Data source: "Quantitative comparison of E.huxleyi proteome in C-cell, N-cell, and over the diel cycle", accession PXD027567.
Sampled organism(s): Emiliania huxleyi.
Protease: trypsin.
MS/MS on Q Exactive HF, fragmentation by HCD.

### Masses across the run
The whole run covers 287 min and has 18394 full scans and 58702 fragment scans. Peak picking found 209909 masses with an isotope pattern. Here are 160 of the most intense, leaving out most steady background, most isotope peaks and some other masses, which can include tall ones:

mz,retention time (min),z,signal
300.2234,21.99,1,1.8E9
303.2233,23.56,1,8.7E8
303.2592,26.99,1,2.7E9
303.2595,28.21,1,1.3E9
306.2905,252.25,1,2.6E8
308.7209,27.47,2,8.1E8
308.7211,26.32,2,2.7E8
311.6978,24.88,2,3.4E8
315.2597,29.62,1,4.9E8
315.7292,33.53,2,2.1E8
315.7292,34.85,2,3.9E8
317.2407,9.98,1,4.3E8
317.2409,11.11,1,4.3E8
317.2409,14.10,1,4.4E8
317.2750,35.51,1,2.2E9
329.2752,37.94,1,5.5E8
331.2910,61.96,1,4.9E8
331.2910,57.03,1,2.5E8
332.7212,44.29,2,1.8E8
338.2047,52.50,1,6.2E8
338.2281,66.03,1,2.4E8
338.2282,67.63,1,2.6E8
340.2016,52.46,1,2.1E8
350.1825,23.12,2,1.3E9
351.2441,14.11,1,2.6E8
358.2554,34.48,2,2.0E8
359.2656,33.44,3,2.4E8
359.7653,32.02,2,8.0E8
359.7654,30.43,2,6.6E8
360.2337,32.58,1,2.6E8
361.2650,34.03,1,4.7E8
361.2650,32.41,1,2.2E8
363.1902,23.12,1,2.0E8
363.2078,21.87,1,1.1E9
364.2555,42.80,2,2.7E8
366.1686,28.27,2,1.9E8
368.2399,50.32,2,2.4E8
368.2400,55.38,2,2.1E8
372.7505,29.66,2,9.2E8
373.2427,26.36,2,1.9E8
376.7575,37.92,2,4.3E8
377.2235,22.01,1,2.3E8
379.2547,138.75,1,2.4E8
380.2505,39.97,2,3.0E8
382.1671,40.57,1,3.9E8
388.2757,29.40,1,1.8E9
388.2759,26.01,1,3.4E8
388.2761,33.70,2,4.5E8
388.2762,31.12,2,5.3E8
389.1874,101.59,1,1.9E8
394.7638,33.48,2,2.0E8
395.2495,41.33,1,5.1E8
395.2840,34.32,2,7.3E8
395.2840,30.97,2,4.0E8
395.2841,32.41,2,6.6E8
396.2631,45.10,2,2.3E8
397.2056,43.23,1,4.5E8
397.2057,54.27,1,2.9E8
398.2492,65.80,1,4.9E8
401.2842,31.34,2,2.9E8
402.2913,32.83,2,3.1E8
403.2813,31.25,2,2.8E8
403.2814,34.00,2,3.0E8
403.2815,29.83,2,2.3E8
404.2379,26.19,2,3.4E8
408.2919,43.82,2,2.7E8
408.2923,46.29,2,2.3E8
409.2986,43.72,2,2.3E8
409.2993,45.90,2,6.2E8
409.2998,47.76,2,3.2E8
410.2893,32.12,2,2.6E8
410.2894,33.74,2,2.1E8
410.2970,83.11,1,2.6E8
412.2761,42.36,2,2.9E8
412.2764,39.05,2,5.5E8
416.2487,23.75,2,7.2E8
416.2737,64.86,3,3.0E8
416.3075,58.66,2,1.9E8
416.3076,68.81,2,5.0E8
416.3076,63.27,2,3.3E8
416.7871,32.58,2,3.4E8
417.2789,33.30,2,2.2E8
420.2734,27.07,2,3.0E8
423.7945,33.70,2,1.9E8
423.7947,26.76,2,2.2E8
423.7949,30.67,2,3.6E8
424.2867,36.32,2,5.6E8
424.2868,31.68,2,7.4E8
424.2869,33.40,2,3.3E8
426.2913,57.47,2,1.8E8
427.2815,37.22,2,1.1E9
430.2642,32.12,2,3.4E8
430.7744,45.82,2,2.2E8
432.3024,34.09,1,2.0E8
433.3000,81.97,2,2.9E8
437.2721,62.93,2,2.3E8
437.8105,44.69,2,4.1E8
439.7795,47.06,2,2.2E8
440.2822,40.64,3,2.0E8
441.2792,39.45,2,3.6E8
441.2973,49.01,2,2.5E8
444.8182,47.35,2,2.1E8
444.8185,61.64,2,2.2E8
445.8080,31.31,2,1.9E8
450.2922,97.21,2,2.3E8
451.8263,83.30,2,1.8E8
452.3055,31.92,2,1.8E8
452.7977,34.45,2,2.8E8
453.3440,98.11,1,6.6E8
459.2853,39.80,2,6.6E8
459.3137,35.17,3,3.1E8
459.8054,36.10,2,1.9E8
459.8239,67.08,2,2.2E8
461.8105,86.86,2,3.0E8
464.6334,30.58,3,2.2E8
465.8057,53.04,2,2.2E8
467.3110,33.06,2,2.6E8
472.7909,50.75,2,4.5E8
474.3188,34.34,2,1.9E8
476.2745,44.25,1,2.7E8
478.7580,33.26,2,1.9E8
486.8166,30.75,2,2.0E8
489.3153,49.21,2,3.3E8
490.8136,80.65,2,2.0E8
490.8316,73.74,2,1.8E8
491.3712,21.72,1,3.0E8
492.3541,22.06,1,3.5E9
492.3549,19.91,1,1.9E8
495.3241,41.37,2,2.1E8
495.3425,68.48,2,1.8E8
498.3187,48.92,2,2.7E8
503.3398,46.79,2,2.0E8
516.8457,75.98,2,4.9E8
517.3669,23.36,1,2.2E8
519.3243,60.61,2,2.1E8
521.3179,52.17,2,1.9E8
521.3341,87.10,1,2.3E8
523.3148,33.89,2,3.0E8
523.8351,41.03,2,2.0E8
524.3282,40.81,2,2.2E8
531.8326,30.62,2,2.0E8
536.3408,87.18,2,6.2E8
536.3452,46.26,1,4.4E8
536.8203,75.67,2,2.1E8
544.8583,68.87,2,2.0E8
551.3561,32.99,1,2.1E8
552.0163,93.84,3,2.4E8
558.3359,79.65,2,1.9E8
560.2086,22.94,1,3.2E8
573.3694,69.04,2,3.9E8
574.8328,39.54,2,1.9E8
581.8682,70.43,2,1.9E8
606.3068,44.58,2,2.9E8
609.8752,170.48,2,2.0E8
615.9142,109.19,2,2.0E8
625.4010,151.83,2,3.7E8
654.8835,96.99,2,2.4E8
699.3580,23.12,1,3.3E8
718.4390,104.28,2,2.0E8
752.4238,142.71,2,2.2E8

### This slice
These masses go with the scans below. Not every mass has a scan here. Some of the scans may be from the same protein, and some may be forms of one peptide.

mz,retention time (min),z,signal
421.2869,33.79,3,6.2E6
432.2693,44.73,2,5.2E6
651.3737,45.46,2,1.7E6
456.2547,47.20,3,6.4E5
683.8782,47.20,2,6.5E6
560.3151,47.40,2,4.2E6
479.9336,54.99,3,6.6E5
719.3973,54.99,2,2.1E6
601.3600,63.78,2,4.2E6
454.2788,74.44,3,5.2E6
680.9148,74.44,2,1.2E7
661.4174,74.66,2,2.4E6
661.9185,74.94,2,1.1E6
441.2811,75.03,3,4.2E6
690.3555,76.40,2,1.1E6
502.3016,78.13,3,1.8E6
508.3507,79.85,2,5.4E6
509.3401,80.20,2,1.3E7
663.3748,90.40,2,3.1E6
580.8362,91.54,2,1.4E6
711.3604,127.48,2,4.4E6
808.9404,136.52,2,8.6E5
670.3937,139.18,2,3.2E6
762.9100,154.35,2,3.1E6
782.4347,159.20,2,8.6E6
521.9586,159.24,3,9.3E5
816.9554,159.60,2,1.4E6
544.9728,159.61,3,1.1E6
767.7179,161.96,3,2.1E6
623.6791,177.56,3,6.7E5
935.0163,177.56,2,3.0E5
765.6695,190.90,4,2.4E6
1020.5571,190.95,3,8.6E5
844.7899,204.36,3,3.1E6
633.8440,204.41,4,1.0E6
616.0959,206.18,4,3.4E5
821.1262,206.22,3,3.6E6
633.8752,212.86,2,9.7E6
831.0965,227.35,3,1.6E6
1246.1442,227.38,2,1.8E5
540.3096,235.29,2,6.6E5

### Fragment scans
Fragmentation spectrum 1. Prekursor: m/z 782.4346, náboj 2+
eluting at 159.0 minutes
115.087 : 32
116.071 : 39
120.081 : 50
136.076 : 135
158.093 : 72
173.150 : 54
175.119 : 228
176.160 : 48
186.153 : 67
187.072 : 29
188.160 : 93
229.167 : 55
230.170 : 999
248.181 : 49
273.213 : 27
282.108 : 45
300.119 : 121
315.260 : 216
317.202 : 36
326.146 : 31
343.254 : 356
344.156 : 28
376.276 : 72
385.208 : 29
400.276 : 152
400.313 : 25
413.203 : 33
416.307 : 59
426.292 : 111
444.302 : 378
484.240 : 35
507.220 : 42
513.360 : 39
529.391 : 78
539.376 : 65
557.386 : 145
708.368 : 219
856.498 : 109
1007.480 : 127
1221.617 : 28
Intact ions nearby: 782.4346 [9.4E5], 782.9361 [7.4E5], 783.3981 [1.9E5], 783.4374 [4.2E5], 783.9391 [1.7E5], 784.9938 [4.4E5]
Shortlist:
1. (+229.16)-LTIPSDIAYGER	90%
Source protein: peptidylprolyl isomerase (EHUX00137_LOCUS21022, A0A7S3SHL9)
Fragment matches: 136.076 imm(Y); 158.093 y1-NH3; 175.119 y1; 187.072 int. GE; 230.170 cleaved tag; 282.108 int. PSD-H2O; 300.119 int. PSD; 315.260 a1; 343.254 b1; 344.156 y3-NH3; 413.203 int. IPSD; 416.307 a2; 426.292 b2-H2O; 444.302 b2; 484.240 int. PSDIA; 507.220 y4-NH3; 529.391 a3; 539.376 b3-H2O; 557.386 b3; 708.368 y6; 856.498 b6; 1007.480 y9; 1221.617 y11

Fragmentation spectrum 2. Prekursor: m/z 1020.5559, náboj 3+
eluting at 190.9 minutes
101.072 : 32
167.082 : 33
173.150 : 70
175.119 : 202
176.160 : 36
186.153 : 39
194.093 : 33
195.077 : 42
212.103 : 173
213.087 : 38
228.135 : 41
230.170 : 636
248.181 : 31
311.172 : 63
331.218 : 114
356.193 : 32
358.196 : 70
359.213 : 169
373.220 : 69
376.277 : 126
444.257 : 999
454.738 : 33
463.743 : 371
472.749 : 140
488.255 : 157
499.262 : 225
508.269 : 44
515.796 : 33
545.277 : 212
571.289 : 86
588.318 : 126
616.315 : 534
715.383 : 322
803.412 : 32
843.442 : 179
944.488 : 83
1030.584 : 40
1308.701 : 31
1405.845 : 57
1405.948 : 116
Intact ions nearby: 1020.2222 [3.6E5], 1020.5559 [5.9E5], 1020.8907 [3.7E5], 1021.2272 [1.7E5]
Shortlist:
1. (+229.16)-EEGAVQTASGLVVQTLSEGK(+229.16)GDAPTR isolated at M+1	85%
2. (+229.16)-EEGAVQTASGLVVQTLSEGGK(+229.16)DAPTR isolated at M+1	5%
Source protein: peptidylprolyl isomerase (EHUX00137_LOCUS21022, A0A7S3SHL9)
Fragment matches, taking the likeliest candidate: 101.072 imm(Q); 175.119 y1; 228.135 int. VQ; 230.170 cleaved tag; 331.218 a1; 356.193 y3-NH3; 359.213 b1; 373.220 y3; 444.257 y4; 488.255 b2; 515.796 y8++; 545.277 b3; 588.318 a4; 616.315 b4; 715.383 b5; 843.442 b6; 944.488 b7; 1030.584 y8

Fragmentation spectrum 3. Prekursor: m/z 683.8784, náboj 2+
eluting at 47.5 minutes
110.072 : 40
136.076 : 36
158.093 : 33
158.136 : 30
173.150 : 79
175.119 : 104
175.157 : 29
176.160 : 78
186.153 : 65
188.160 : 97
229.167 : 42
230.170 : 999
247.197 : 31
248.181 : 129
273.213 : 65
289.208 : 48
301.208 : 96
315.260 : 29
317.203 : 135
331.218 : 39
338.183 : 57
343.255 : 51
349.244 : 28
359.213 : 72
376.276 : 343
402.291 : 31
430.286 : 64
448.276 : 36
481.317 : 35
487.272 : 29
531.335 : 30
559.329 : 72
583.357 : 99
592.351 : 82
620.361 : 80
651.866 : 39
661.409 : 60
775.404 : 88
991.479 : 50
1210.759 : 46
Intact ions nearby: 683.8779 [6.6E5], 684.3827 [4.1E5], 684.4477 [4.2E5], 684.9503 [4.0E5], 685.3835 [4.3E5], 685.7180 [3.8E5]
Shortlist:
1. (+229.16)-SLETDTDK(+229.16)	95%
Source protein: peptidylprolyl isomerase (EHUX00137_LOCUS21022, A0A7S3SHL9)
Fragment matches: 230.170 cleaved tag; 289.208 a1; 317.203 b1; 376.276 y1; 402.291 a2; 430.286 b2; 531.335 a3; 559.329 b3; 592.351 y3; 775.404 b5; 991.479 b7

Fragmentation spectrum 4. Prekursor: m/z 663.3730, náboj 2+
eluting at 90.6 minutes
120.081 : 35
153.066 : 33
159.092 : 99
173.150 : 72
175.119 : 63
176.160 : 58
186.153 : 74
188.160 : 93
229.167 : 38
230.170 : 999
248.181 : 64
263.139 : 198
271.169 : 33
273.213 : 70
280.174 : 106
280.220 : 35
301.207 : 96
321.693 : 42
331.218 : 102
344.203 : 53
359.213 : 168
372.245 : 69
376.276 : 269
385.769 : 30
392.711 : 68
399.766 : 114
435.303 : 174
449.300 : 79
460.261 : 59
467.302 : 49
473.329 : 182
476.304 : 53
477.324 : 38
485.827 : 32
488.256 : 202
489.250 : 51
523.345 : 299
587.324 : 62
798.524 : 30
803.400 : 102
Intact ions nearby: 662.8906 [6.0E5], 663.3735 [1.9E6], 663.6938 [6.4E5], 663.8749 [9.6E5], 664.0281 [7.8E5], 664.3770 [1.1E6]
Shortlist:
1. (+229.16)-EEVTDFK(+229.16)	98%
Source protein: Uncharacterized protein (EHUX00137_LOCUS15060, A0A7S3S6M6)
Fragment matches: 120.081 imm(F); 230.170 cleaved tag; 331.218 a1; 359.213 b1; 376.276 y1; 460.261 a2; 488.256 b2; 523.345 y2; 587.324 b3; 803.400 b5

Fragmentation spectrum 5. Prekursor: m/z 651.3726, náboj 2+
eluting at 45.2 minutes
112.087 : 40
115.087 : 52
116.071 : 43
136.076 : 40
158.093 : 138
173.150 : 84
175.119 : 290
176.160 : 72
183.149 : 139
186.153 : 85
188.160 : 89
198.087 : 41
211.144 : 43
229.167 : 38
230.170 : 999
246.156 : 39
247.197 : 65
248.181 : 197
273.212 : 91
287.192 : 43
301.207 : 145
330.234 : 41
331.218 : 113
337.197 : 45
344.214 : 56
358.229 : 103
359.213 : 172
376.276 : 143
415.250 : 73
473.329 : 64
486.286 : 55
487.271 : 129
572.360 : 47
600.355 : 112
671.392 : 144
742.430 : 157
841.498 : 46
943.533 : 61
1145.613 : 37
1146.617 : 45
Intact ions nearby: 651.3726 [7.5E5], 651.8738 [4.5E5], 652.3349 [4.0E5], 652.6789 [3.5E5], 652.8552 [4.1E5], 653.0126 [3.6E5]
Shortlist:
1. (+229.16)-EQLAAVQSAR	99%
Source protein: Uncharacterized protein (EHUX00137_LOCUS15060, A0A7S3S6M6)
Fragment matches: 112.087 imm(R-NH3); 158.093 y1-NH3; 175.119 y1; 230.170 cleaved tag; 246.156 y2; 331.218 a1; 359.213 b1; 487.271 b2; 572.360 a3; 600.355 b3; 671.392 b4; 742.430 b5; 841.498 b6; 943.533 y9

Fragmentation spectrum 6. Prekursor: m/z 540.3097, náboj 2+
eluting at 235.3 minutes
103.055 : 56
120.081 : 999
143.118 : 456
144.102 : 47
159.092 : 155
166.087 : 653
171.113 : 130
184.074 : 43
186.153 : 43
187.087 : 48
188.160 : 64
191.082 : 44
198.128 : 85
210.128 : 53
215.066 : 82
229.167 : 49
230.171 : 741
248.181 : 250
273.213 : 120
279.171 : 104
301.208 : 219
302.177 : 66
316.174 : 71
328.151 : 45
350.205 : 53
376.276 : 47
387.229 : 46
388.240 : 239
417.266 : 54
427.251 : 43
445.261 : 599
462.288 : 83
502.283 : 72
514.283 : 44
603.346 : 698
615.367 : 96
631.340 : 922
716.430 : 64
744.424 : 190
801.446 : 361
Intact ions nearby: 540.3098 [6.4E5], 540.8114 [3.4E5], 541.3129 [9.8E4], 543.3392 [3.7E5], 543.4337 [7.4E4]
Shortlist:
1. (+229.16)-ASGWLGLF	99%
Source protein: Uncharacterized protein (EMIHUDRAFT_367662, R1ENK0)
Fragment matches: 120.081 imm(F); 143.118 int. LG-CO; 159.092 imm(W); 166.087 y1; 171.113 int. LG; 230.171 cleaved tag; 273.213 a1; 279.171 y2; 301.208 b1; 388.240 b2; 417.266 a3; 427.251 b3-H2O; 445.261 b3; 603.346 a4; 631.340 b4; 716.430 a5; 744.424 b5; 801.446 b6

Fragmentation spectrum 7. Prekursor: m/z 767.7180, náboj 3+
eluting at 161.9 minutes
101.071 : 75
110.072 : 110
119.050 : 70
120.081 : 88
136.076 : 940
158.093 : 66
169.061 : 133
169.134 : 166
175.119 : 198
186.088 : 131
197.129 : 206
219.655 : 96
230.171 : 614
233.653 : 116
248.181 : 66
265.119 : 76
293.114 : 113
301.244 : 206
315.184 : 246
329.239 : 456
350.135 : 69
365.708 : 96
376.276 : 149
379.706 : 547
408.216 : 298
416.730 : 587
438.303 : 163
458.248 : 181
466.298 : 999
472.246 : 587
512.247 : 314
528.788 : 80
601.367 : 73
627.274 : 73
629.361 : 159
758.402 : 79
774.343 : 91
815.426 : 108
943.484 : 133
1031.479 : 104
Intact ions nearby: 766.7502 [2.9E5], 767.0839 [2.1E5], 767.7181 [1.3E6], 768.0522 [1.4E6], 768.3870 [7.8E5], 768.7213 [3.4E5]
Shortlist:
1. (+229.16)-VHYEGQLVDGSIFDSSYR	99%
Source protein: peptidylprolyl isomerase (EHUX00137_LOCUS21022, A0A7S3SHL9)
Fragment matches: 101.071 imm(Q); 110.072 imm(H); 120.081 imm(F); 136.076 imm(Y); 158.093 y1-NH3; 175.119 y1; 186.088 int. GQ; 230.171 cleaved tag; 233.653 b2++; 265.119 int. YE-CO; 293.114 int. YE; 301.244 a1; 315.184 b3++; 329.239 b1; 350.135 int. YEG; 379.706 b4++; 408.216 b5++; 438.303 a2; 466.298 b2; 472.246 b6++; 512.247 y4; 528.788 b7++; 601.367 a3; 627.274 y5; 629.361 b3; 758.402 b4; 774.343 y6; 815.426 b5; 943.484 b6; 1031.479 y9

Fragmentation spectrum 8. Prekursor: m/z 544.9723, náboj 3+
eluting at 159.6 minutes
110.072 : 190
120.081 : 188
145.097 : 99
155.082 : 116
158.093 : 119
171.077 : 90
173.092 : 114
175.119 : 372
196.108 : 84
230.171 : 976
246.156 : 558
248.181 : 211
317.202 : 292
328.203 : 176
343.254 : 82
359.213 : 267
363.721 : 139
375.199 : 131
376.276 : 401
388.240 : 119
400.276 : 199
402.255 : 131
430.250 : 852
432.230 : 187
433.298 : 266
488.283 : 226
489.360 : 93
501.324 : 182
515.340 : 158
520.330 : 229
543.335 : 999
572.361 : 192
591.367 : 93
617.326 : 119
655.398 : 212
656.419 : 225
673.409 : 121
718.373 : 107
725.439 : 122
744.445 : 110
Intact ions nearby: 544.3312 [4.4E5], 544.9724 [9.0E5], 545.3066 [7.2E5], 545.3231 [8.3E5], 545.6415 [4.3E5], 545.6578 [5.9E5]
Shortlist:
1. (+229.16)-EALLSTATELEAR	99%
Source protein: Uncharacterized protein (EHUX00137_LOCUS15060, A0A7S3S6M6)
Fragment matches: 145.097 int. TA-CO; 155.082 int. TA-H2O; 158.093 y1-NH3; 173.092 int. TA; 175.119 y1; 230.171 cleaved tag; 246.156 y2; 359.213 b1; 375.199 y3; 402.255 a2; 430.250 b2; 488.283 y4; 515.340 a3; 543.335 b3; 617.326 y5; 656.419 b4; 718.373 y6; 725.439 b5-H2O
Another precursor seems to contribute: (+229.16)-SAIATALDAASGK(+229.16), charge 3, m/z 545.32; its peaks: 376.276 y1; 388.240 b2; 433.298 y2; 501.324 b3; 520.330 y3; 572.361 b4; 591.367 y4; 673.409 b5; 744.445 b6

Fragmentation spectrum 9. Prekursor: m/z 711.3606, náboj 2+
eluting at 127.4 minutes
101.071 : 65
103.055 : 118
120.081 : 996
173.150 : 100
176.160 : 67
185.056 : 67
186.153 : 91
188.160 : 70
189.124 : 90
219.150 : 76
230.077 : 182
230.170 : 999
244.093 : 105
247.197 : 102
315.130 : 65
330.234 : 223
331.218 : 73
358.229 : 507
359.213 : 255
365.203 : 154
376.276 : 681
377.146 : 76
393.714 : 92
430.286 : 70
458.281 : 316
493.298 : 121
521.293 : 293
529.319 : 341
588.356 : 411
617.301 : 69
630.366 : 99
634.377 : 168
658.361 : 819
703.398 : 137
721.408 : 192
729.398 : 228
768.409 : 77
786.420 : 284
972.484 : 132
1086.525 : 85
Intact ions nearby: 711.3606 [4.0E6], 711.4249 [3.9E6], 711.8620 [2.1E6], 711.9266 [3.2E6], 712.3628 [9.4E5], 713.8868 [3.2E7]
Shortlist: no confident match

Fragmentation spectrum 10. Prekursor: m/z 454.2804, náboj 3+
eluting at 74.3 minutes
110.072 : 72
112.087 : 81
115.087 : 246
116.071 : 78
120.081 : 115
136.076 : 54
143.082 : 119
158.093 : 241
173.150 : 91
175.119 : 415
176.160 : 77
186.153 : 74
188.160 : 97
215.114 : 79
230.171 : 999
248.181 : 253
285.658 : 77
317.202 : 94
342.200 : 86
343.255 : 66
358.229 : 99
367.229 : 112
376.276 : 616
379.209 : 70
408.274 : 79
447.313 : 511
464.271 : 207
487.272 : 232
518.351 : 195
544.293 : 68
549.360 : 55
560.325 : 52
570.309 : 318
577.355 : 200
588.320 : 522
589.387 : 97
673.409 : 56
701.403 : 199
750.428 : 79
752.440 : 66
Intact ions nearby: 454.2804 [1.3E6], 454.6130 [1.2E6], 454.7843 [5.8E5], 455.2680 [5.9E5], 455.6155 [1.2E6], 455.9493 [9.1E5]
Shortlist:
1. (+229.16)-GAETLAAAAK(+229.16)	99%
Source protein: peptidylprolyl isomerase (EHUX00137_LOCUS21022, A0A7S3SHL9)
Fragment matches: 230.171 cleaved tag; 358.229 b2; 376.276 y1; 447.313 y2; 487.272 b3; 518.351 y3; 560.325 a4; 570.309 b4-H2O; 588.320 b4; 589.387 y4; 673.409 a5; 701.403 b5

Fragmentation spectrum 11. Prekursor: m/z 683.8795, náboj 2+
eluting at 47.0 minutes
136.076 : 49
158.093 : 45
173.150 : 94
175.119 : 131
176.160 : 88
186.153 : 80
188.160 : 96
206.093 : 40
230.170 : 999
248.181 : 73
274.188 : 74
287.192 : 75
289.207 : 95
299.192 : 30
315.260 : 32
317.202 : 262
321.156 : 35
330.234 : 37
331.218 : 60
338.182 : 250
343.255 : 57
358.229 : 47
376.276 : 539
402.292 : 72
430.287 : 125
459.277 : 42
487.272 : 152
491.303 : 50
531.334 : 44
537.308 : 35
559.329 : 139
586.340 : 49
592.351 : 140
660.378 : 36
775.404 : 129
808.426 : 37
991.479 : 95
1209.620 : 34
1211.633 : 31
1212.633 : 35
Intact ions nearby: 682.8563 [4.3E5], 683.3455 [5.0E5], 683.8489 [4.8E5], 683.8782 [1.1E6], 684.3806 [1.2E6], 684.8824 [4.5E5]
The same precursor as scan 3. Recurring here: scan 3's b1, b2, b3, b5, b7, y1 and y3.
Shortlist:
1. (+229.16)-SLETDTDK(+229.16)	99%
Source protein: peptidylprolyl isomerase (EHUX00137_LOCUS21022, A0A7S3SHL9)
Fragment matches: 230.170 cleaved tag; 289.207 a1; 317.202 b1; 376.276 y1; 402.292 a2; 430.287 b2; 491.303 y2; 531.334 a3; 559.329 b3; 592.351 y3; 660.378 b4; 775.404 b5; 808.426 y5; 991.479 b7

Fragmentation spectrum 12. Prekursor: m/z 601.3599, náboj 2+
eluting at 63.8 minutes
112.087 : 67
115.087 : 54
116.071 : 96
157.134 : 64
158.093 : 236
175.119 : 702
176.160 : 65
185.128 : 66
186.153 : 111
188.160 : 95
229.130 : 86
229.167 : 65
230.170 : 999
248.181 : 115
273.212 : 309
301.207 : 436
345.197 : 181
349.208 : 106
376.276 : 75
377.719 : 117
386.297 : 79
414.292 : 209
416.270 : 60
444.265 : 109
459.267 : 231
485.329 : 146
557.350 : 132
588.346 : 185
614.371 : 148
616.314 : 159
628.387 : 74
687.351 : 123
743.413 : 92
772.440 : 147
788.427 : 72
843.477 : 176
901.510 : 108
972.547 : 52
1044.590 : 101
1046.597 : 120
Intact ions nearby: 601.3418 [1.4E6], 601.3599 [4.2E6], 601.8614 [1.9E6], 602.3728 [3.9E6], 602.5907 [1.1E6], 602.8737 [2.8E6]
Shortlist:
1. (+229.16)-AIAETGALAR	99%
Source protein: Uncharacterized protein (EHUX00137_LOCUS15060, A0A7S3S6M6)
Fragment matches: 112.087 imm(R-NH3); 157.134 int. IA-CO; 158.093 y1-NH3; 175.119 y1; 185.128 int. IA; 229.130 y2-NH3; 230.170 cleaved tag; 273.212 a1; 301.207 b1; 386.297 a2; 414.292 b2; 485.329 b3; 588.346 y6; 614.371 b4; 772.440 b6; 788.427 y8; 843.477 b7; 901.510 y9

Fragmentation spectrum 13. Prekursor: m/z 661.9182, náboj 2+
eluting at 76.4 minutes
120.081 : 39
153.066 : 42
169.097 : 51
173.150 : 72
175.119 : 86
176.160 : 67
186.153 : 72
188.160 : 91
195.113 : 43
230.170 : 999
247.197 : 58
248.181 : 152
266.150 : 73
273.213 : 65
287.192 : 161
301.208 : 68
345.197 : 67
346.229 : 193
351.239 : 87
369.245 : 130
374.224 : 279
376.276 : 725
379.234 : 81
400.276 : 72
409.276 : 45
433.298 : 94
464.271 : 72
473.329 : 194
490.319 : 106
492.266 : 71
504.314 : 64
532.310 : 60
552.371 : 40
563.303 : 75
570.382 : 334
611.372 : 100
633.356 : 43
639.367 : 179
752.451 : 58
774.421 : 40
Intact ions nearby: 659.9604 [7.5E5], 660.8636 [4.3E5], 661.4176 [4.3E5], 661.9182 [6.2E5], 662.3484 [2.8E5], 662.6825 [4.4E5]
Shortlist:
1. (+229.16)-GSPPAIPPK(+229.16) isolated at M+1	99%
Source protein: peptidylprolyl isomerase (EHUX00137_LOCUS21022, A0A7S3SHL9)
Fragment matches: 169.097 int. PA; 195.113 int. PP; 230.170 cleaved tag; 266.150 int. PPA; 287.192 b1; 346.229 a2; 369.245 y5-NH3++; 374.224 b2; 376.276 y1; 379.234 int. PPAI; 473.329 y2; 552.371 y3-H2O; 570.382 y3; 611.372 a5; 639.367 b5; 752.451 b6

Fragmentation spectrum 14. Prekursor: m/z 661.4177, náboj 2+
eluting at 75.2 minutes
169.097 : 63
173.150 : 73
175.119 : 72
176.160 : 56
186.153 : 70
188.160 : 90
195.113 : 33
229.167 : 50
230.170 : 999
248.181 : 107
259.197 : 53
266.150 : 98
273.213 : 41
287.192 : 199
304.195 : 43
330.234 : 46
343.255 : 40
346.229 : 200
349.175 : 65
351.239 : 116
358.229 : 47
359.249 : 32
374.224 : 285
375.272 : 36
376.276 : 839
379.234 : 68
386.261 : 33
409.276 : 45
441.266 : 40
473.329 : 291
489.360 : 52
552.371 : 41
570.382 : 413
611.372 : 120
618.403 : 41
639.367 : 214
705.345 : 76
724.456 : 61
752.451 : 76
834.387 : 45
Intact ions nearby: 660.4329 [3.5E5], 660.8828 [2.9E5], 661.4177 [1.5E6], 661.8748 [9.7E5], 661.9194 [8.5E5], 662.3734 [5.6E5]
Shortlist:
1. (+229.16)-GSPPAIPPK(+229.16)	99%
Source protein: peptidylprolyl isomerase (EHUX00137_LOCUS21022, A0A7S3SHL9)
Fragment matches: 169.097 int. PA; 195.113 int. PP; 230.170 cleaved tag; 259.197 a1; 266.150 int. PPA; 287.192 b1; 346.229 a2; 359.249 y1-NH3; 374.224 b2; 376.276 y1; 379.234 int. PPAI; 473.329 y2; 552.371 y3-H2O; 570.382 y3; 611.372 a5; 639.367 b5; 724.456 a6; 752.451 b6

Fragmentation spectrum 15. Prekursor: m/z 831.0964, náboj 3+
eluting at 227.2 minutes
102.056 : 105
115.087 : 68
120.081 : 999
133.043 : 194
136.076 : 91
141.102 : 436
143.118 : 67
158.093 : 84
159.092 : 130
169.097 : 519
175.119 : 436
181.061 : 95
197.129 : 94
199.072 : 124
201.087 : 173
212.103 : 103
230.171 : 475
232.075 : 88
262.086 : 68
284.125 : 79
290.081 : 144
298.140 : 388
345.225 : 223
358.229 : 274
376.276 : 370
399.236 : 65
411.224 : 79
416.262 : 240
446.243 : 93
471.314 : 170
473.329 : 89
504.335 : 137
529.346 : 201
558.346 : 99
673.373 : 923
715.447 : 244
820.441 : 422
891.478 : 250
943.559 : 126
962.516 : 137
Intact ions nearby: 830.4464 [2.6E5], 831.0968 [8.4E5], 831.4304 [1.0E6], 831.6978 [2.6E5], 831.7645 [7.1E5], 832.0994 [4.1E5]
Shortlist:
1. (+229.16)-QLSDFAAC(+57.02)EPAEIDSVLAGIR	99%
Source protein: peptidylprolyl isomerase (EHUX00137_LOCUS21022, A0A7S3SHL9)
Fragment matches: 102.056 imm(E); 120.081 imm(F); 133.043 imm(C(cam)); 141.102 int. PA-CO; 158.093 y1-NH3; 169.097 int. PA; 175.119 y1; 201.087 int. AE; 230.171 cleaved tag; 232.075 int. AC(+57.02); 262.086 int. C(+57.02)E-CO; 290.081 int. C(+57.02)E; 298.140 int. EPA; 345.225 y3; 358.229 b1; 399.236 y4-NH3; 411.224 int. PAEI; 416.262 y4; 471.314 b2; 529.346 y5; 558.346 b3; 673.373 b4; 715.447 y7; 820.441 b5; 891.478 b6; 943.559 y9; 962.516 b7

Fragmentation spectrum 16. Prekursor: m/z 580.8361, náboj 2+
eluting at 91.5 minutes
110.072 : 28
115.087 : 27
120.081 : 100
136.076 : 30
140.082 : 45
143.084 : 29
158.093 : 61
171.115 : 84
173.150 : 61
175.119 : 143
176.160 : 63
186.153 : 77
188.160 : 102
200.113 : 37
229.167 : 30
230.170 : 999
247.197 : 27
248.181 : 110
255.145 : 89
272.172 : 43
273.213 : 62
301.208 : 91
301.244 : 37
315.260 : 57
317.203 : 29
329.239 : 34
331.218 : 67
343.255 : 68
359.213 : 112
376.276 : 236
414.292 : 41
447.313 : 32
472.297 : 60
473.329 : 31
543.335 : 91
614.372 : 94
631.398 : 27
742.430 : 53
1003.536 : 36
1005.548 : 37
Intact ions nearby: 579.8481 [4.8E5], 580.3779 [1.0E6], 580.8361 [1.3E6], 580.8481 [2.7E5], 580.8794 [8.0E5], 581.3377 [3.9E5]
Shortlist:
1. (+229.16)-ELAAQFPR	99%
Source protein: Chloroplast beta-keto acyl reductase (EHUX00137_LOCUS32204, R1CF93)
Fragment matches: 120.081 imm(F); 158.093 y1-NH3; 175.119 y1; 230.170 cleaved tag; 255.145 y2-NH3; 272.172 y2; 331.218 a1; 359.213 b1; 472.297 b2; 543.335 b3; 614.372 b4; 742.430 b5

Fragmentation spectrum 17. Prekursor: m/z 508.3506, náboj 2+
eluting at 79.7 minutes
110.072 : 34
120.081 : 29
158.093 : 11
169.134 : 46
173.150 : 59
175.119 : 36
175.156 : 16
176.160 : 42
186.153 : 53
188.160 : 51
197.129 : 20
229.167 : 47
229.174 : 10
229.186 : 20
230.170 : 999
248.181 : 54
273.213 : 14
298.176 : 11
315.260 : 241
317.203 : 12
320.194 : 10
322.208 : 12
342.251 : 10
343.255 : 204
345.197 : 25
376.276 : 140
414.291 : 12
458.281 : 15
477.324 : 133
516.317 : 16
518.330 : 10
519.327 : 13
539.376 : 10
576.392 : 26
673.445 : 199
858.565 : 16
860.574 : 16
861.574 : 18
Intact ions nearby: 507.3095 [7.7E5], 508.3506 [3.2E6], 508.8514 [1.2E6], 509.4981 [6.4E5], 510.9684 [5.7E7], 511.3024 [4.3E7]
Shortlist: not identified

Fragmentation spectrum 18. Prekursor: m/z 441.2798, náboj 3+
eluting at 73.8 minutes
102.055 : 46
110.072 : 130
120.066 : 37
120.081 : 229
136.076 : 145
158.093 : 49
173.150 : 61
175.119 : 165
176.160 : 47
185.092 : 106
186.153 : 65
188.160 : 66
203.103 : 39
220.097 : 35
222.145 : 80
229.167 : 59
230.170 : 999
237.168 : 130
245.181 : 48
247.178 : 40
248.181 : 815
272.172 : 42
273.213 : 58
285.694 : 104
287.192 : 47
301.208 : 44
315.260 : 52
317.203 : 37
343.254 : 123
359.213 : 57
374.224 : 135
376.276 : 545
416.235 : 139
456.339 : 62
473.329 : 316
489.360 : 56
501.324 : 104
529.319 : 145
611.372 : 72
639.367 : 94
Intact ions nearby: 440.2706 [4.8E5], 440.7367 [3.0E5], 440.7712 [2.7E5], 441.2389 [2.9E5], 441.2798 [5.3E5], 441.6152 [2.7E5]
The same neutral mass as scan 14, at another charge. The peaks in common include scan 14's b1, b2, b5, y1 and y2.
Shortlist:
1. (+229.16)-GSPPAIPPK(+229.16)	99%
Source protein: peptidylprolyl isomerase (EHUX00137_LOCUS21022, A0A7S3SHL9)
Fragment matches: 230.170 cleaved tag; 237.168 y2++; 285.694 y3++; 287.192 b1; 374.224 b2; 376.276 y1; 473.329 y2; 611.372 a5; 639.367 b5

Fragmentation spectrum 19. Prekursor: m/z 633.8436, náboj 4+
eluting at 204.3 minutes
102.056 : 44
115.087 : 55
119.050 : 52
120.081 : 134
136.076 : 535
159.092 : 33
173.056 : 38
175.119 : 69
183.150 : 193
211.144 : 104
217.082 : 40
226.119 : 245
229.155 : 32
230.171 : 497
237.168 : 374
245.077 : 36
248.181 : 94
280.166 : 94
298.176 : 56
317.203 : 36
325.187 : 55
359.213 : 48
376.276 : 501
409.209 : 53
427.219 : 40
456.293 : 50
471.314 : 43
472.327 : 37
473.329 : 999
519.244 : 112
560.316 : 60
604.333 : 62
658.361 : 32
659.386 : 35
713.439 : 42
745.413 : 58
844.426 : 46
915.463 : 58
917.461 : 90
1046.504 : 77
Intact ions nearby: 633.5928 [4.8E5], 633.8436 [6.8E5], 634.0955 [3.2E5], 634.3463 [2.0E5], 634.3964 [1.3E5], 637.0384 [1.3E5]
Shortlist:
1. (+229.16)-EC(+57.02)LLGDEPQVPLSEYVPK(+229.16) isolated at M+1	85%
Source protein: peptidylprolyl isomerase (EHUX00137_LOCUS21022, A0A7S3SHL9)
Fragment matches: 102.056 imm(E); 136.076 imm(Y); 173.056 int. GD; 183.150 int. PL-CO; 211.144 int. PL; 217.082 int. SE; 226.119 int. PQ; 230.171 cleaved tag; 237.168 y2++; 245.077 int. DE; 280.166 int. PLS-H2O; 298.176 int. PLS; 325.187 int. PQV; 359.213 b1; 376.276 y1; 427.219 int. PLSE; 473.329 y2; 519.244 b2; 604.333 a3; 745.413 b4; 917.461 b6; 1046.504 b7

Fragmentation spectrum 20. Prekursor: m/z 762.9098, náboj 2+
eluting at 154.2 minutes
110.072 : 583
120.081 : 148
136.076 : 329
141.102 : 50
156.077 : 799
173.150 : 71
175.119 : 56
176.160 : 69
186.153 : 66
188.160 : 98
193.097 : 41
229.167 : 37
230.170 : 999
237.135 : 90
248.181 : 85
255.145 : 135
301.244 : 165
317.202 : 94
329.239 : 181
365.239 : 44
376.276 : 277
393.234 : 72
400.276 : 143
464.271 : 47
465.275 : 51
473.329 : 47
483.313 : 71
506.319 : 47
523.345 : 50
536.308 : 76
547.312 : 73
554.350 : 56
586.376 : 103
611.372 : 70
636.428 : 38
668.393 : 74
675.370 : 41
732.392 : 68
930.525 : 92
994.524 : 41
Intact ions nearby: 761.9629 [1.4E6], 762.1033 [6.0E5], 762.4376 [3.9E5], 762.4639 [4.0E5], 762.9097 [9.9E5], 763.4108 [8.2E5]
Shortlist: unknown

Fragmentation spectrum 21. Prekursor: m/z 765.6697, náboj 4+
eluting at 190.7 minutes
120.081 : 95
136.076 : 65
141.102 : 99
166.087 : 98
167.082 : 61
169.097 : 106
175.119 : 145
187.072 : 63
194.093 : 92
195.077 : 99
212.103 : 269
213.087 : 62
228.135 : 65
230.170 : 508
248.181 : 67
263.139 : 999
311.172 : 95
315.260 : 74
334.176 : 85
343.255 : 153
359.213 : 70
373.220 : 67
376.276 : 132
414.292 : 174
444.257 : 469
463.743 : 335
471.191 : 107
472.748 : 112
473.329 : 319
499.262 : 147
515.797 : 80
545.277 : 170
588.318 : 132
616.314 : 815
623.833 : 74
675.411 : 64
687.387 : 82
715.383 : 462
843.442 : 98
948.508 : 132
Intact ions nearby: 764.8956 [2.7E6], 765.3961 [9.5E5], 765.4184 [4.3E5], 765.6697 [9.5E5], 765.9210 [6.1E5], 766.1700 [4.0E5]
Shortlist:
1. (+229.16)-EEGAVQTASGLVVQTLSEGK(+229.16)GDAPTR isolated at M+1	85%
Source protein: peptidylprolyl isomerase (EHUX00137_LOCUS21022, A0A7S3SHL9)
Fragment matches: 175.119 y1; 228.135 int. GAV; 230.170 cleaved tag; 359.213 b1; 373.220 y3; 444.257 y4; 515.797 y8++; 545.277 b3; 588.318 a4; 616.314 b4; 623.833 y10++; 687.387 a5; 715.383 b5; 843.442 b6

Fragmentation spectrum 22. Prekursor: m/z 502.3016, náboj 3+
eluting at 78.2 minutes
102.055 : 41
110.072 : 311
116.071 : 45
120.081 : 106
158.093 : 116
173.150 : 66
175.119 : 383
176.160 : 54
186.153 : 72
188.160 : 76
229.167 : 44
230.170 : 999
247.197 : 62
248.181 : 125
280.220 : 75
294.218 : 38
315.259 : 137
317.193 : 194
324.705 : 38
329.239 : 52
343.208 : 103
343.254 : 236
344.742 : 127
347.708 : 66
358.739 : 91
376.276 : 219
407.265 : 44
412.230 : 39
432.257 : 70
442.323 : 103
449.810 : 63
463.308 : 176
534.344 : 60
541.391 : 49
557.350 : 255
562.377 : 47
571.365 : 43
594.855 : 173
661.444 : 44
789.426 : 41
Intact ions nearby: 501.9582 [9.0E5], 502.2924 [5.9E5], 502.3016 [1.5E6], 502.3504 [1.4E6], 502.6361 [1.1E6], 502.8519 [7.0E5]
Shortlist:
1. (+229.16)-K(+229.16)EPLFDAAR	98%
Source protein: Chloroplast beta-keto acyl reductase (EHUX00137_LOCUS32204, R1CF93)
Fragment matches: 102.055 imm(E); 120.081 imm(F); 158.093 y1-NH3; 175.119 y1; 230.170 cleaved tag; 294.218 b1++; 317.193 y3; 358.739 b2++; 407.265 b3++; 594.855 b6++; 789.426 y7

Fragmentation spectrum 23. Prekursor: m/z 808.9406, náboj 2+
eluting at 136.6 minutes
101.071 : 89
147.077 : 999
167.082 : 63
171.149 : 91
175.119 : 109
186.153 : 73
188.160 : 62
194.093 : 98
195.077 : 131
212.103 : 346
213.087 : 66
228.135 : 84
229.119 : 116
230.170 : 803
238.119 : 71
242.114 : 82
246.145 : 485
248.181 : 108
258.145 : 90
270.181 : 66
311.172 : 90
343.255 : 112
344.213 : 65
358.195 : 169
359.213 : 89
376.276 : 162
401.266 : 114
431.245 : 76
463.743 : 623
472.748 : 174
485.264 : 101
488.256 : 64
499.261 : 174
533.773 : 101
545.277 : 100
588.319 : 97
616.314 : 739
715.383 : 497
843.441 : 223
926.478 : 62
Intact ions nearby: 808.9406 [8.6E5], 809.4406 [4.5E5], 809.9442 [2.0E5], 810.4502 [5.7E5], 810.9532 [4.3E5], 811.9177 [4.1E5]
Shortlist:
1. (+229.16)-EEGAVQTASGLVVQ	99%
Source protein: peptidylprolyl isomerase (EHUX00137_LOCUS21022, A0A7S3SHL9)
Fragment matches: 101.071 imm(Q); 147.077 y1; 228.135 y2-H2O; 229.119 y2-NH3; 230.170 cleaved tag; 246.145 y2; 258.145 int. SGL; 270.181 int. GLV; 359.213 b1; 488.256 b2; 545.277 b3; 588.319 a4; 616.314 b4; 715.383 b5; 843.441 b6; 926.478 b7-H2O

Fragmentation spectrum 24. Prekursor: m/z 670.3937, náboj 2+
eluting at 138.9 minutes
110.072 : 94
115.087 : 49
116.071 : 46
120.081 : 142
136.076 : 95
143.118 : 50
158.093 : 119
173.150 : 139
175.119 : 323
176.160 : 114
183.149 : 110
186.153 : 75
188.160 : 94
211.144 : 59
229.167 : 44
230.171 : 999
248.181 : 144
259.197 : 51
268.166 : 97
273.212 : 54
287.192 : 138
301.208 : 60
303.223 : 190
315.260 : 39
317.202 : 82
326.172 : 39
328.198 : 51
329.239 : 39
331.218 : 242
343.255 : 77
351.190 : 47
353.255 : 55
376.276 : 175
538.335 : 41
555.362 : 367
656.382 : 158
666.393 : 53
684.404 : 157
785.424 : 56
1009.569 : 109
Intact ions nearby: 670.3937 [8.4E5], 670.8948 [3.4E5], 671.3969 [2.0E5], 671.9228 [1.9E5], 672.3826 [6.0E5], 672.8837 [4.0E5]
Shortlist:
1. (+229.16)-TPLDEPLGLR	90%
Source protein: Uncharacterized protein (EHUX00137_LOCUS15060, A0A7S3S6M6)
Fragment matches: 158.093 y1-NH3; 175.119 y1; 230.171 cleaved tag; 268.166 int. PLG; 303.223 a1; 326.172 int. PLD; 328.198 y3-NH3; 331.218 b1; 538.335 y5-NH3; 555.362 y5; 656.382 b4; 666.393 y6-H2O; 684.404 y6; 785.424 b5; 1009.569 y9

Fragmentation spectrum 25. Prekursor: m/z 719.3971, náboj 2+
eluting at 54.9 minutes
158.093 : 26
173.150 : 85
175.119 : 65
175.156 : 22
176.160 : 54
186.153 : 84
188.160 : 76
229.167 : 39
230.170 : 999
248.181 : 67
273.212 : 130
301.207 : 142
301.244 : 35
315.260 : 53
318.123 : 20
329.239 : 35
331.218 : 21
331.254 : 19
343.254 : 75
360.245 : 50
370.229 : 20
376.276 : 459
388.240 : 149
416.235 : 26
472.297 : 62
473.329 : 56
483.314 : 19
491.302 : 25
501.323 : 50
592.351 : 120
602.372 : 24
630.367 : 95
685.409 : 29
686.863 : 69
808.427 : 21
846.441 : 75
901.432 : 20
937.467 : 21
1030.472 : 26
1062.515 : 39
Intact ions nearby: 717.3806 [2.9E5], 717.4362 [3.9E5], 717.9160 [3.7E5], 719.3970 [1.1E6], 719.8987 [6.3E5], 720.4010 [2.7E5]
Against scan 11, the neutral mass is about 71.04 Da heavier. The peaks in common include that scan's y1, y2, y3 and y5. Shifted by that mass: scan 11's b1 to 388.240 (b2 here), b2 to 501.323 (b3 here), b3 to 630.367 (b4 here), b5 to 846.441 (b6 here), b7 to 1062.515 (b8 here).
Shortlist:
1. (+229.16)-ASLETDTDK(+229.16)	99%
Source protein: peptidylprolyl isomerase (EHUX00137_LOCUS21022, A0A7S3SHL9)
Fragment matches: 230.170 cleaved tag; 273.212 a1; 301.207 b1; 360.245 a2; 370.229 b2-H2O; 376.276 y1; 388.240 b2; 473.329 a3; 483.314 b3-H2O; 491.302 y2; 501.323 b3; 592.351 y3; 602.372 a4; 630.367 b4; 808.427 y5; 846.441 b6; 937.467 y6; 1062.515 b8

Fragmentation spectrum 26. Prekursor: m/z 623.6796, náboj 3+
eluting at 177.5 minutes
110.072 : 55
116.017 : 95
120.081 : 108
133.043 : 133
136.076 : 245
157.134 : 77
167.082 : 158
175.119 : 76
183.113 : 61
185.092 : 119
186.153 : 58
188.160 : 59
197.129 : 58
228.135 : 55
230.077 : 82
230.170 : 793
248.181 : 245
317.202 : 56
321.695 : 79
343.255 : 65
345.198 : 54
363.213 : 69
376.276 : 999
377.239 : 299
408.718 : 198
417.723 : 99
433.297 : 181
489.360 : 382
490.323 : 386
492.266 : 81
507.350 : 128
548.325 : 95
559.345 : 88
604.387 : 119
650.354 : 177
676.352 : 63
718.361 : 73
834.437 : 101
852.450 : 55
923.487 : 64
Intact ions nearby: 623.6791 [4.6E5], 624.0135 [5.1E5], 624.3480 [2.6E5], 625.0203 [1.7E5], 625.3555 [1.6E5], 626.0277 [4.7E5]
Shortlist:
1. (+229.16)-FLC(+57.02)TTALNDDIK(+229.16)	99%
Source protein: Uncharacterized protein (EHUX00137_LOCUS15060, A0A7S3S6M6)
Fragment matches: 120.081 imm(F); 133.043 imm(C(cam)); 228.135 int. LN; 230.077 int. ND; 230.170 cleaved tag; 376.276 y1; 377.239 b1; 408.718 y5-NH3++; 489.360 y2; 490.323 b2; 604.387 y3; 650.354 b3; 834.437 b5-H2O; 852.450 b5; 923.487 b6

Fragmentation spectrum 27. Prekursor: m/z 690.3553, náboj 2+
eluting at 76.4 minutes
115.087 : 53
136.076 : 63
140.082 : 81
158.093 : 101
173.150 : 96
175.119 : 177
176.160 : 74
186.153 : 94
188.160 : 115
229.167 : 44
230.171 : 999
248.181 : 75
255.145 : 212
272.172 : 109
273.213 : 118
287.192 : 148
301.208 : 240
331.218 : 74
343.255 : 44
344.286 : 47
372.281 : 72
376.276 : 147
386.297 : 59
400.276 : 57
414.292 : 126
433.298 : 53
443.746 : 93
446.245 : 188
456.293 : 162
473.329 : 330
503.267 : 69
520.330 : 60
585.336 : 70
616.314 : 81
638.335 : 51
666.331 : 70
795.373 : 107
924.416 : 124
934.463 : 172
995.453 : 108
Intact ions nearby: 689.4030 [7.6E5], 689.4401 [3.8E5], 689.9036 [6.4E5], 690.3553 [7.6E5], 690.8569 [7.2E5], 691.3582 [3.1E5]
Shortlist:
1. (+229.16)-TDGYEEALPR	99%
Source protein: Uncharacterized protein (EHUX00137_LOCUS15060, A0A7S3S6M6)
Fragment matches: 136.076 imm(Y); 158.093 y1-NH3; 175.119 y1; 230.171 cleaved tag; 255.145 y2-NH3; 272.172 y2; 331.218 b1; 446.245 b2; 456.293 y4; 503.267 b3; 585.336 y5; 638.335 a4; 666.331 b4; 795.373 b5; 924.416 b6; 934.463 y8; 995.453 b7

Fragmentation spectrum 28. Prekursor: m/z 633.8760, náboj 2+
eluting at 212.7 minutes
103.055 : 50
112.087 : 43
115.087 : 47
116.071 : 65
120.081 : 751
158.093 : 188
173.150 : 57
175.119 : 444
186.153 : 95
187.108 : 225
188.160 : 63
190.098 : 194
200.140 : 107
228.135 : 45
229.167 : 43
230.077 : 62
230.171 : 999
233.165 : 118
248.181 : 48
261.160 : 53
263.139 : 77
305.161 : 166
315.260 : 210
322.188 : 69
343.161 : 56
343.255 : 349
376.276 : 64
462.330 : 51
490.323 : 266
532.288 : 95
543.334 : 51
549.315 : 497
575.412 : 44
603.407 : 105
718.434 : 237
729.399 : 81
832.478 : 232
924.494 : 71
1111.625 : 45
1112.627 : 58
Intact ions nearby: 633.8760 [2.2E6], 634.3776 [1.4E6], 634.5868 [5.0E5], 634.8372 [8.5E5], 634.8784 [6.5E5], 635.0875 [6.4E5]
Shortlist: not identified

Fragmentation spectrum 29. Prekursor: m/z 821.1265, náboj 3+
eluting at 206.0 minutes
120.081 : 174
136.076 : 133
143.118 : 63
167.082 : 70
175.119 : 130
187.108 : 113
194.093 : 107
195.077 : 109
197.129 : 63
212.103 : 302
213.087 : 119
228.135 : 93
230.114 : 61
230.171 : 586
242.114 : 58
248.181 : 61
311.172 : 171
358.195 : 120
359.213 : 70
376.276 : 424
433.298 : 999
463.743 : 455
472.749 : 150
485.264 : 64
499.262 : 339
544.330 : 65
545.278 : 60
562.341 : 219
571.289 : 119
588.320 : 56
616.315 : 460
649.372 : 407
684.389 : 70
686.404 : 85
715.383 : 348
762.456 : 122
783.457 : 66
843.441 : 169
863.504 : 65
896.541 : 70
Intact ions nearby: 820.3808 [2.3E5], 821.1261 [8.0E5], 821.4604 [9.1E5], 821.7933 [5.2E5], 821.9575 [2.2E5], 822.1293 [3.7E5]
Relative to scan 23, this peptide measures about 844.49 Da heavier. Shared peaks include scan 23's b1, b3, b4, b5 and b6.
Shortlist:
1. (+229.16)-EEGAVQTASGLVVQTLSEGK(+229.16)	99%
Source protein: peptidylprolyl isomerase (EHUX00137_LOCUS21022, A0A7S3SHL9)
Fragment matches: 212.103 int. QT-H2O; 228.135 int. VQ; 230.114 int. QT; 230.171 cleaved tag; 359.213 b1; 376.276 y1; 433.298 y2; 544.330 y3-H2O; 545.278 b3; 562.341 y3; 588.320 a4; 616.315 b4; 649.372 y4; 715.383 b5; 762.456 y5; 843.441 b6; 863.504 y6

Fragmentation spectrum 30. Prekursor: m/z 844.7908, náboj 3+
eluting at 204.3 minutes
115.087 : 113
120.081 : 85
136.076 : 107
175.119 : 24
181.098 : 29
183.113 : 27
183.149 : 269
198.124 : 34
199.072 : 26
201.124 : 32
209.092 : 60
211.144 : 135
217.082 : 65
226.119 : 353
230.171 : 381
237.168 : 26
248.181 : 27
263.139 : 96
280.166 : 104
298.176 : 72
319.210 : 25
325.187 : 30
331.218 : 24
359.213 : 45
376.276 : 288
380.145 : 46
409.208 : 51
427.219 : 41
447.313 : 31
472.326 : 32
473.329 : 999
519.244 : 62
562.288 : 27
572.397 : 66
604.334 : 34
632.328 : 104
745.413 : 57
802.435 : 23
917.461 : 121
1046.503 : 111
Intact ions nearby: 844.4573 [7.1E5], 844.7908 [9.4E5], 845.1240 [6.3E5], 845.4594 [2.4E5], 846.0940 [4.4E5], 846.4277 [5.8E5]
Shortlist:
1. (+229.16)-EC(+57.02)LLGDEPQVPLSEYVPK(+229.16) isolated at M+1	99%
Source protein: peptidylprolyl isomerase (EHUX00137_LOCUS21022, A0A7S3SHL9)
Fragment matches: 136.076 imm(Y); 183.113 int. LS-H2O; 183.149 int. PL-CO; 198.124 int. PQ-CO; 199.072 int. SE-H2O; 201.124 int. LS; 211.144 int. PL; 217.082 int. SE; 226.119 int. PQ; 230.171 cleaved tag; 237.168 y2++; 263.139 int. YV; 280.166 int. PLS-H2O; 298.176 int. PLS; 325.187 int. PQV; 331.218 a1; 359.213 b1; 376.276 y1; 380.145 int. SEY; 427.219 int. PLSE; 473.329 y2; 519.244 b2; 572.397 y3; 604.334 a3; 632.328 b3; 745.413 b4; 802.435 b5; 917.461 b6; 1046.503 b7

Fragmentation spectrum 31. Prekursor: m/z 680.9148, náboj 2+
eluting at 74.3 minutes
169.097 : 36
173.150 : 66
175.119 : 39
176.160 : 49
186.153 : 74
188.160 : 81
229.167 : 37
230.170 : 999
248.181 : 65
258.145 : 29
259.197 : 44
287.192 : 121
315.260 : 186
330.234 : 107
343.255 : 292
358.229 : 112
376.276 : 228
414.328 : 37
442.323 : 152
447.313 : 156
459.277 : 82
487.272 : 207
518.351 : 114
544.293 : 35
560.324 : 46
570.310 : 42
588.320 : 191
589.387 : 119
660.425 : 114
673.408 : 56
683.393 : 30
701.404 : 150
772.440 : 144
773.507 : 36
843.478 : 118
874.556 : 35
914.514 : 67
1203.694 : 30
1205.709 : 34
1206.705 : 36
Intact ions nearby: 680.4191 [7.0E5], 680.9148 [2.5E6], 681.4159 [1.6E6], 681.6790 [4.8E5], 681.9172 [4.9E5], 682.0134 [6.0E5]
Same neutral mass as scan 10, in a different charge state and at about the same time. Shared peaks include that scan's b2, b3, b4, b5, y1, y2, y3 and y4.
Shortlist:
1. (+229.16)-GAETLAAAAK(+229.16)	99%
Source protein: peptidylprolyl isomerase (EHUX00137_LOCUS21022, A0A7S3SHL9)
Fragment matches: 230.170 cleaved tag; 259.197 a1; 287.192 b1; 330.234 a2; 358.229 b2; 376.276 y1; 447.313 y2; 459.277 a3; 487.272 b3; 518.351 y3; 560.324 a4; 570.310 b4-H2O; 588.320 b4; 589.387 y4; 660.425 y5; 673.408 a5; 683.393 b5-H2O; 701.404 b5; 772.440 b6; 773.507 y6; 843.478 b7; 874.556 y7; 914.514 b8

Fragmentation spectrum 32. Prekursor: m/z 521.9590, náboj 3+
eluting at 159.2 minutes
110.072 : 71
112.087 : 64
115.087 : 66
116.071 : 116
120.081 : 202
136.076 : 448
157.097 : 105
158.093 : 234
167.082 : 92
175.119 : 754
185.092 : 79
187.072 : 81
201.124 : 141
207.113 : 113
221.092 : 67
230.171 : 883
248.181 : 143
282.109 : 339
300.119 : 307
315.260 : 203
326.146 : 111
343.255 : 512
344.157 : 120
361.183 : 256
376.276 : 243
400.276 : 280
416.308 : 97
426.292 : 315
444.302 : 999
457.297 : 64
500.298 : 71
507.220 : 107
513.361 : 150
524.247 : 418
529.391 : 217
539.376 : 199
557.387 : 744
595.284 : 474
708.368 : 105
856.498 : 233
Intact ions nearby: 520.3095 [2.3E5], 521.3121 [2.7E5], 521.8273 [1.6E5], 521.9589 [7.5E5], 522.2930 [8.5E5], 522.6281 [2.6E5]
The same neutral mass as scan 1, in a different charge state and at about the same time. Shared peaks include that scan's b1, b2, b3, b6, y1 and y6.
Shortlist:
1. (+229.16)-LTIPSDIAYGER	99%
Source protein: peptidylprolyl isomerase (EHUX00137_LOCUS21022, A0A7S3SHL9)
Fragment matches: 112.087 imm(R-NH3); 136.076 imm(Y); 157.097 int. PS-CO; 158.093 y1-NH3; 167.082 int. PS-H2O; 175.119 y1; 185.092 int. PS; 187.072 int. GE; 221.092 int. YG; 230.171 cleaved tag; 282.109 int. PSD-H2O; 300.119 int. PSD; 315.260 a1; 343.255 b1; 344.157 y3-NH3; 361.183 y3; 416.308 a2; 426.292 b2-H2O; 444.302 b2; 507.220 y4-NH3; 524.247 y4; 529.391 a3; 539.376 b3-H2O; 557.387 b3; 595.284 y5; 708.368 y6; 856.498 b6

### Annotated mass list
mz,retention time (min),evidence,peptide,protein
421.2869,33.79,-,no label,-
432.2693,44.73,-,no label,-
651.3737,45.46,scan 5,(+229.16)-EQLAAVQSAR,Uncharacterized protein (A0A7S3S6M6)
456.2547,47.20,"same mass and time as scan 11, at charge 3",(+229.16)-SLETDTDK(+229.16),peptidylprolyl isomerase (A0A7S3SHL9)
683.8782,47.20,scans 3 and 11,(+229.16)-SLETDTDK(+229.16),peptidylprolyl isomerase (A0A7S3SHL9)
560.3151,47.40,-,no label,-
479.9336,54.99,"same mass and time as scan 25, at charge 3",(+229.16)-ASLETDTDK(+229.16),peptidylprolyl isomerase (A0A7S3SHL9)
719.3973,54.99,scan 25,(+229.16)-ASLETDTDK(+229.16),peptidylprolyl isomerase (A0A7S3SHL9)
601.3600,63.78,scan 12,(+229.16)-AIAETGALAR,Uncharacterized protein (A0A7S3S6M6)
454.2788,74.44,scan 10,(+229.16)-GAETLAAAAK(+229.16),peptidylprolyl isomerase (A0A7S3SHL9)
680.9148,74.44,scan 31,(+229.16)-GAETLAAAAK(+229.16),peptidylprolyl isomerase (A0A7S3SHL9)
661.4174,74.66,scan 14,(+229.16)-GSPPAIPPK(+229.16),peptidylprolyl isomerase (A0A7S3SHL9)
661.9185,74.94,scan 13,(+229.16)-GSPPAIPPK(+229.16) isolated at M+1,peptidylprolyl isomerase (A0A7S3SHL9)
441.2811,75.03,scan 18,(+229.16)-GSPPAIPPK(+229.16),peptidylprolyl isomerase (A0A7S3SHL9)
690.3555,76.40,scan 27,(+229.16)-TDGYEEALPR,Uncharacterized protein (A0A7S3S6M6)
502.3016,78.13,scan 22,(+229.16)-K(+229.16)EPLFDAAR,Chloroplast beta-keto acyl reductase (R1CF93)
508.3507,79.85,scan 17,no label,-
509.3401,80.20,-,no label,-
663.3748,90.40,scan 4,(+229.16)-EEVTDFK(+229.16),Uncharacterized protein (A0A7S3S6M6)
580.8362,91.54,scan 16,(+229.16)-ELAAQFPR,Chloroplast beta-keto acyl reductase (R1CF93)
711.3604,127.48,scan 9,no label,-
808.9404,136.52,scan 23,(+229.16)-EEGAVQTASGLVVQ,peptidylprolyl isomerase (A0A7S3SHL9)
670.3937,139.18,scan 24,(+229.16)-TPLDEPLGLR,Uncharacterized protein (A0A7S3S6M6)
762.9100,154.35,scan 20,no label,-
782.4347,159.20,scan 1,(+229.16)-LTIPSDIAYGER,peptidylprolyl isomerase (A0A7S3SHL9)
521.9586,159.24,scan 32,(+229.16)-LTIPSDIAYGER,peptidylprolyl isomerase (A0A7S3SHL9)
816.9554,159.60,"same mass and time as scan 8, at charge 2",(+229.16)-EALLSTATELEAR,Uncharacterized protein (A0A7S3S6M6)
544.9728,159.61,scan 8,(+229.16)-EALLSTATELEAR,Uncharacterized protein (A0A7S3S6M6)
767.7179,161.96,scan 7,(+229.16)-VHYEGQLVDGSIFDSSYR,peptidylprolyl isomerase (A0A7S3SHL9)
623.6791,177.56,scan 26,(+229.16)-FLC(+57.02)TTALNDDIK(+229.16),Uncharacterized protein (A0A7S3S6M6)
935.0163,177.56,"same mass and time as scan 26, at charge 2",(+229.16)-FLC(+57.02)TTALNDDIK(+229.16),Uncharacterized protein (A0A7S3S6M6)
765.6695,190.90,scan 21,(+229.16)-EEGAVQTASGLVVQTLSEGK(+229.16)GDAPTR isolated at M+1,peptidylprolyl isomerase (A0A7S3SHL9)
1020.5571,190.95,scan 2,(+229.16)-EEGAVQTASGLVVQTLSEGK(+229.16)GDAPTR isolated at M+1,peptidylprolyl isomerase (A0A7S3SHL9)
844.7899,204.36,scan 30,(+229.16)-EC(+57.02)LLGDEPQVPLSEYVPK(+229.16) isolated at M+1,peptidylprolyl isomerase (A0A7S3SHL9)
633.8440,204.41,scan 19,(+229.16)-EC(+57.02)LLGDEPQVPLSEYVPK(+229.16) isolated at M+1,peptidylprolyl isomerase (A0A7S3SHL9)
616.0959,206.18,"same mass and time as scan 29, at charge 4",(+229.16)-EEGAVQTASGLVVQTLSEGK(+229.16),peptidylprolyl isomerase (A0A7S3SHL9)
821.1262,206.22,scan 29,(+229.16)-EEGAVQTASGLVVQTLSEGK(+229.16),peptidylprolyl isomerase (A0A7S3SHL9)
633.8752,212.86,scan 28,no label,-
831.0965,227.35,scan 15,(+229.16)-QLSDFAAC(+57.02)EPAEIDSVLAGIR,peptidylprolyl isomerase (A0A7S3SHL9)
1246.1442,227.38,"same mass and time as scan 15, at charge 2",(+229.16)-QLSDFAAC(+57.02)EPAEIDSVLAGIR,peptidylprolyl isomerase (A0A7S3SHL9)
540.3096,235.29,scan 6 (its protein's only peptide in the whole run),(+229.16)-ASGWLGLF,Uncharacterized protein (R1ENK0) (rests on one peptide)

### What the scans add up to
- Scans 1, 2, 3, 7, 10, 11, 13, 14, 15, 18, 19, 21, 23, 25, 29, 30, 31 and 32: 11 peptides of peptidylprolyl isomerase (EHUX00137_LOCUS21022, A0A7S3SHL9). These scans cover residues 48-56, 68-106, 126-161, 167-184 and 215-235 of its 249 residues.
- Scans 4, 5, 8, 12, 24, 26 and 27: 7 peptides of Uncharacterized protein (EHUX00137_LOCUS15060, A0A7S3S6M6). These scans cover residues 35-44, 124-135, 156-165, 284-296, 335-344, 358-367 and 448-454 of its 643 residues.
- Scans 16 and 22: 2 peptides of Chloroplast beta-keto acyl reductase (EHUX00137_LOCUS32204, R1CF93). These scans cover residues 116-124 and 126-133 of its 365 residues.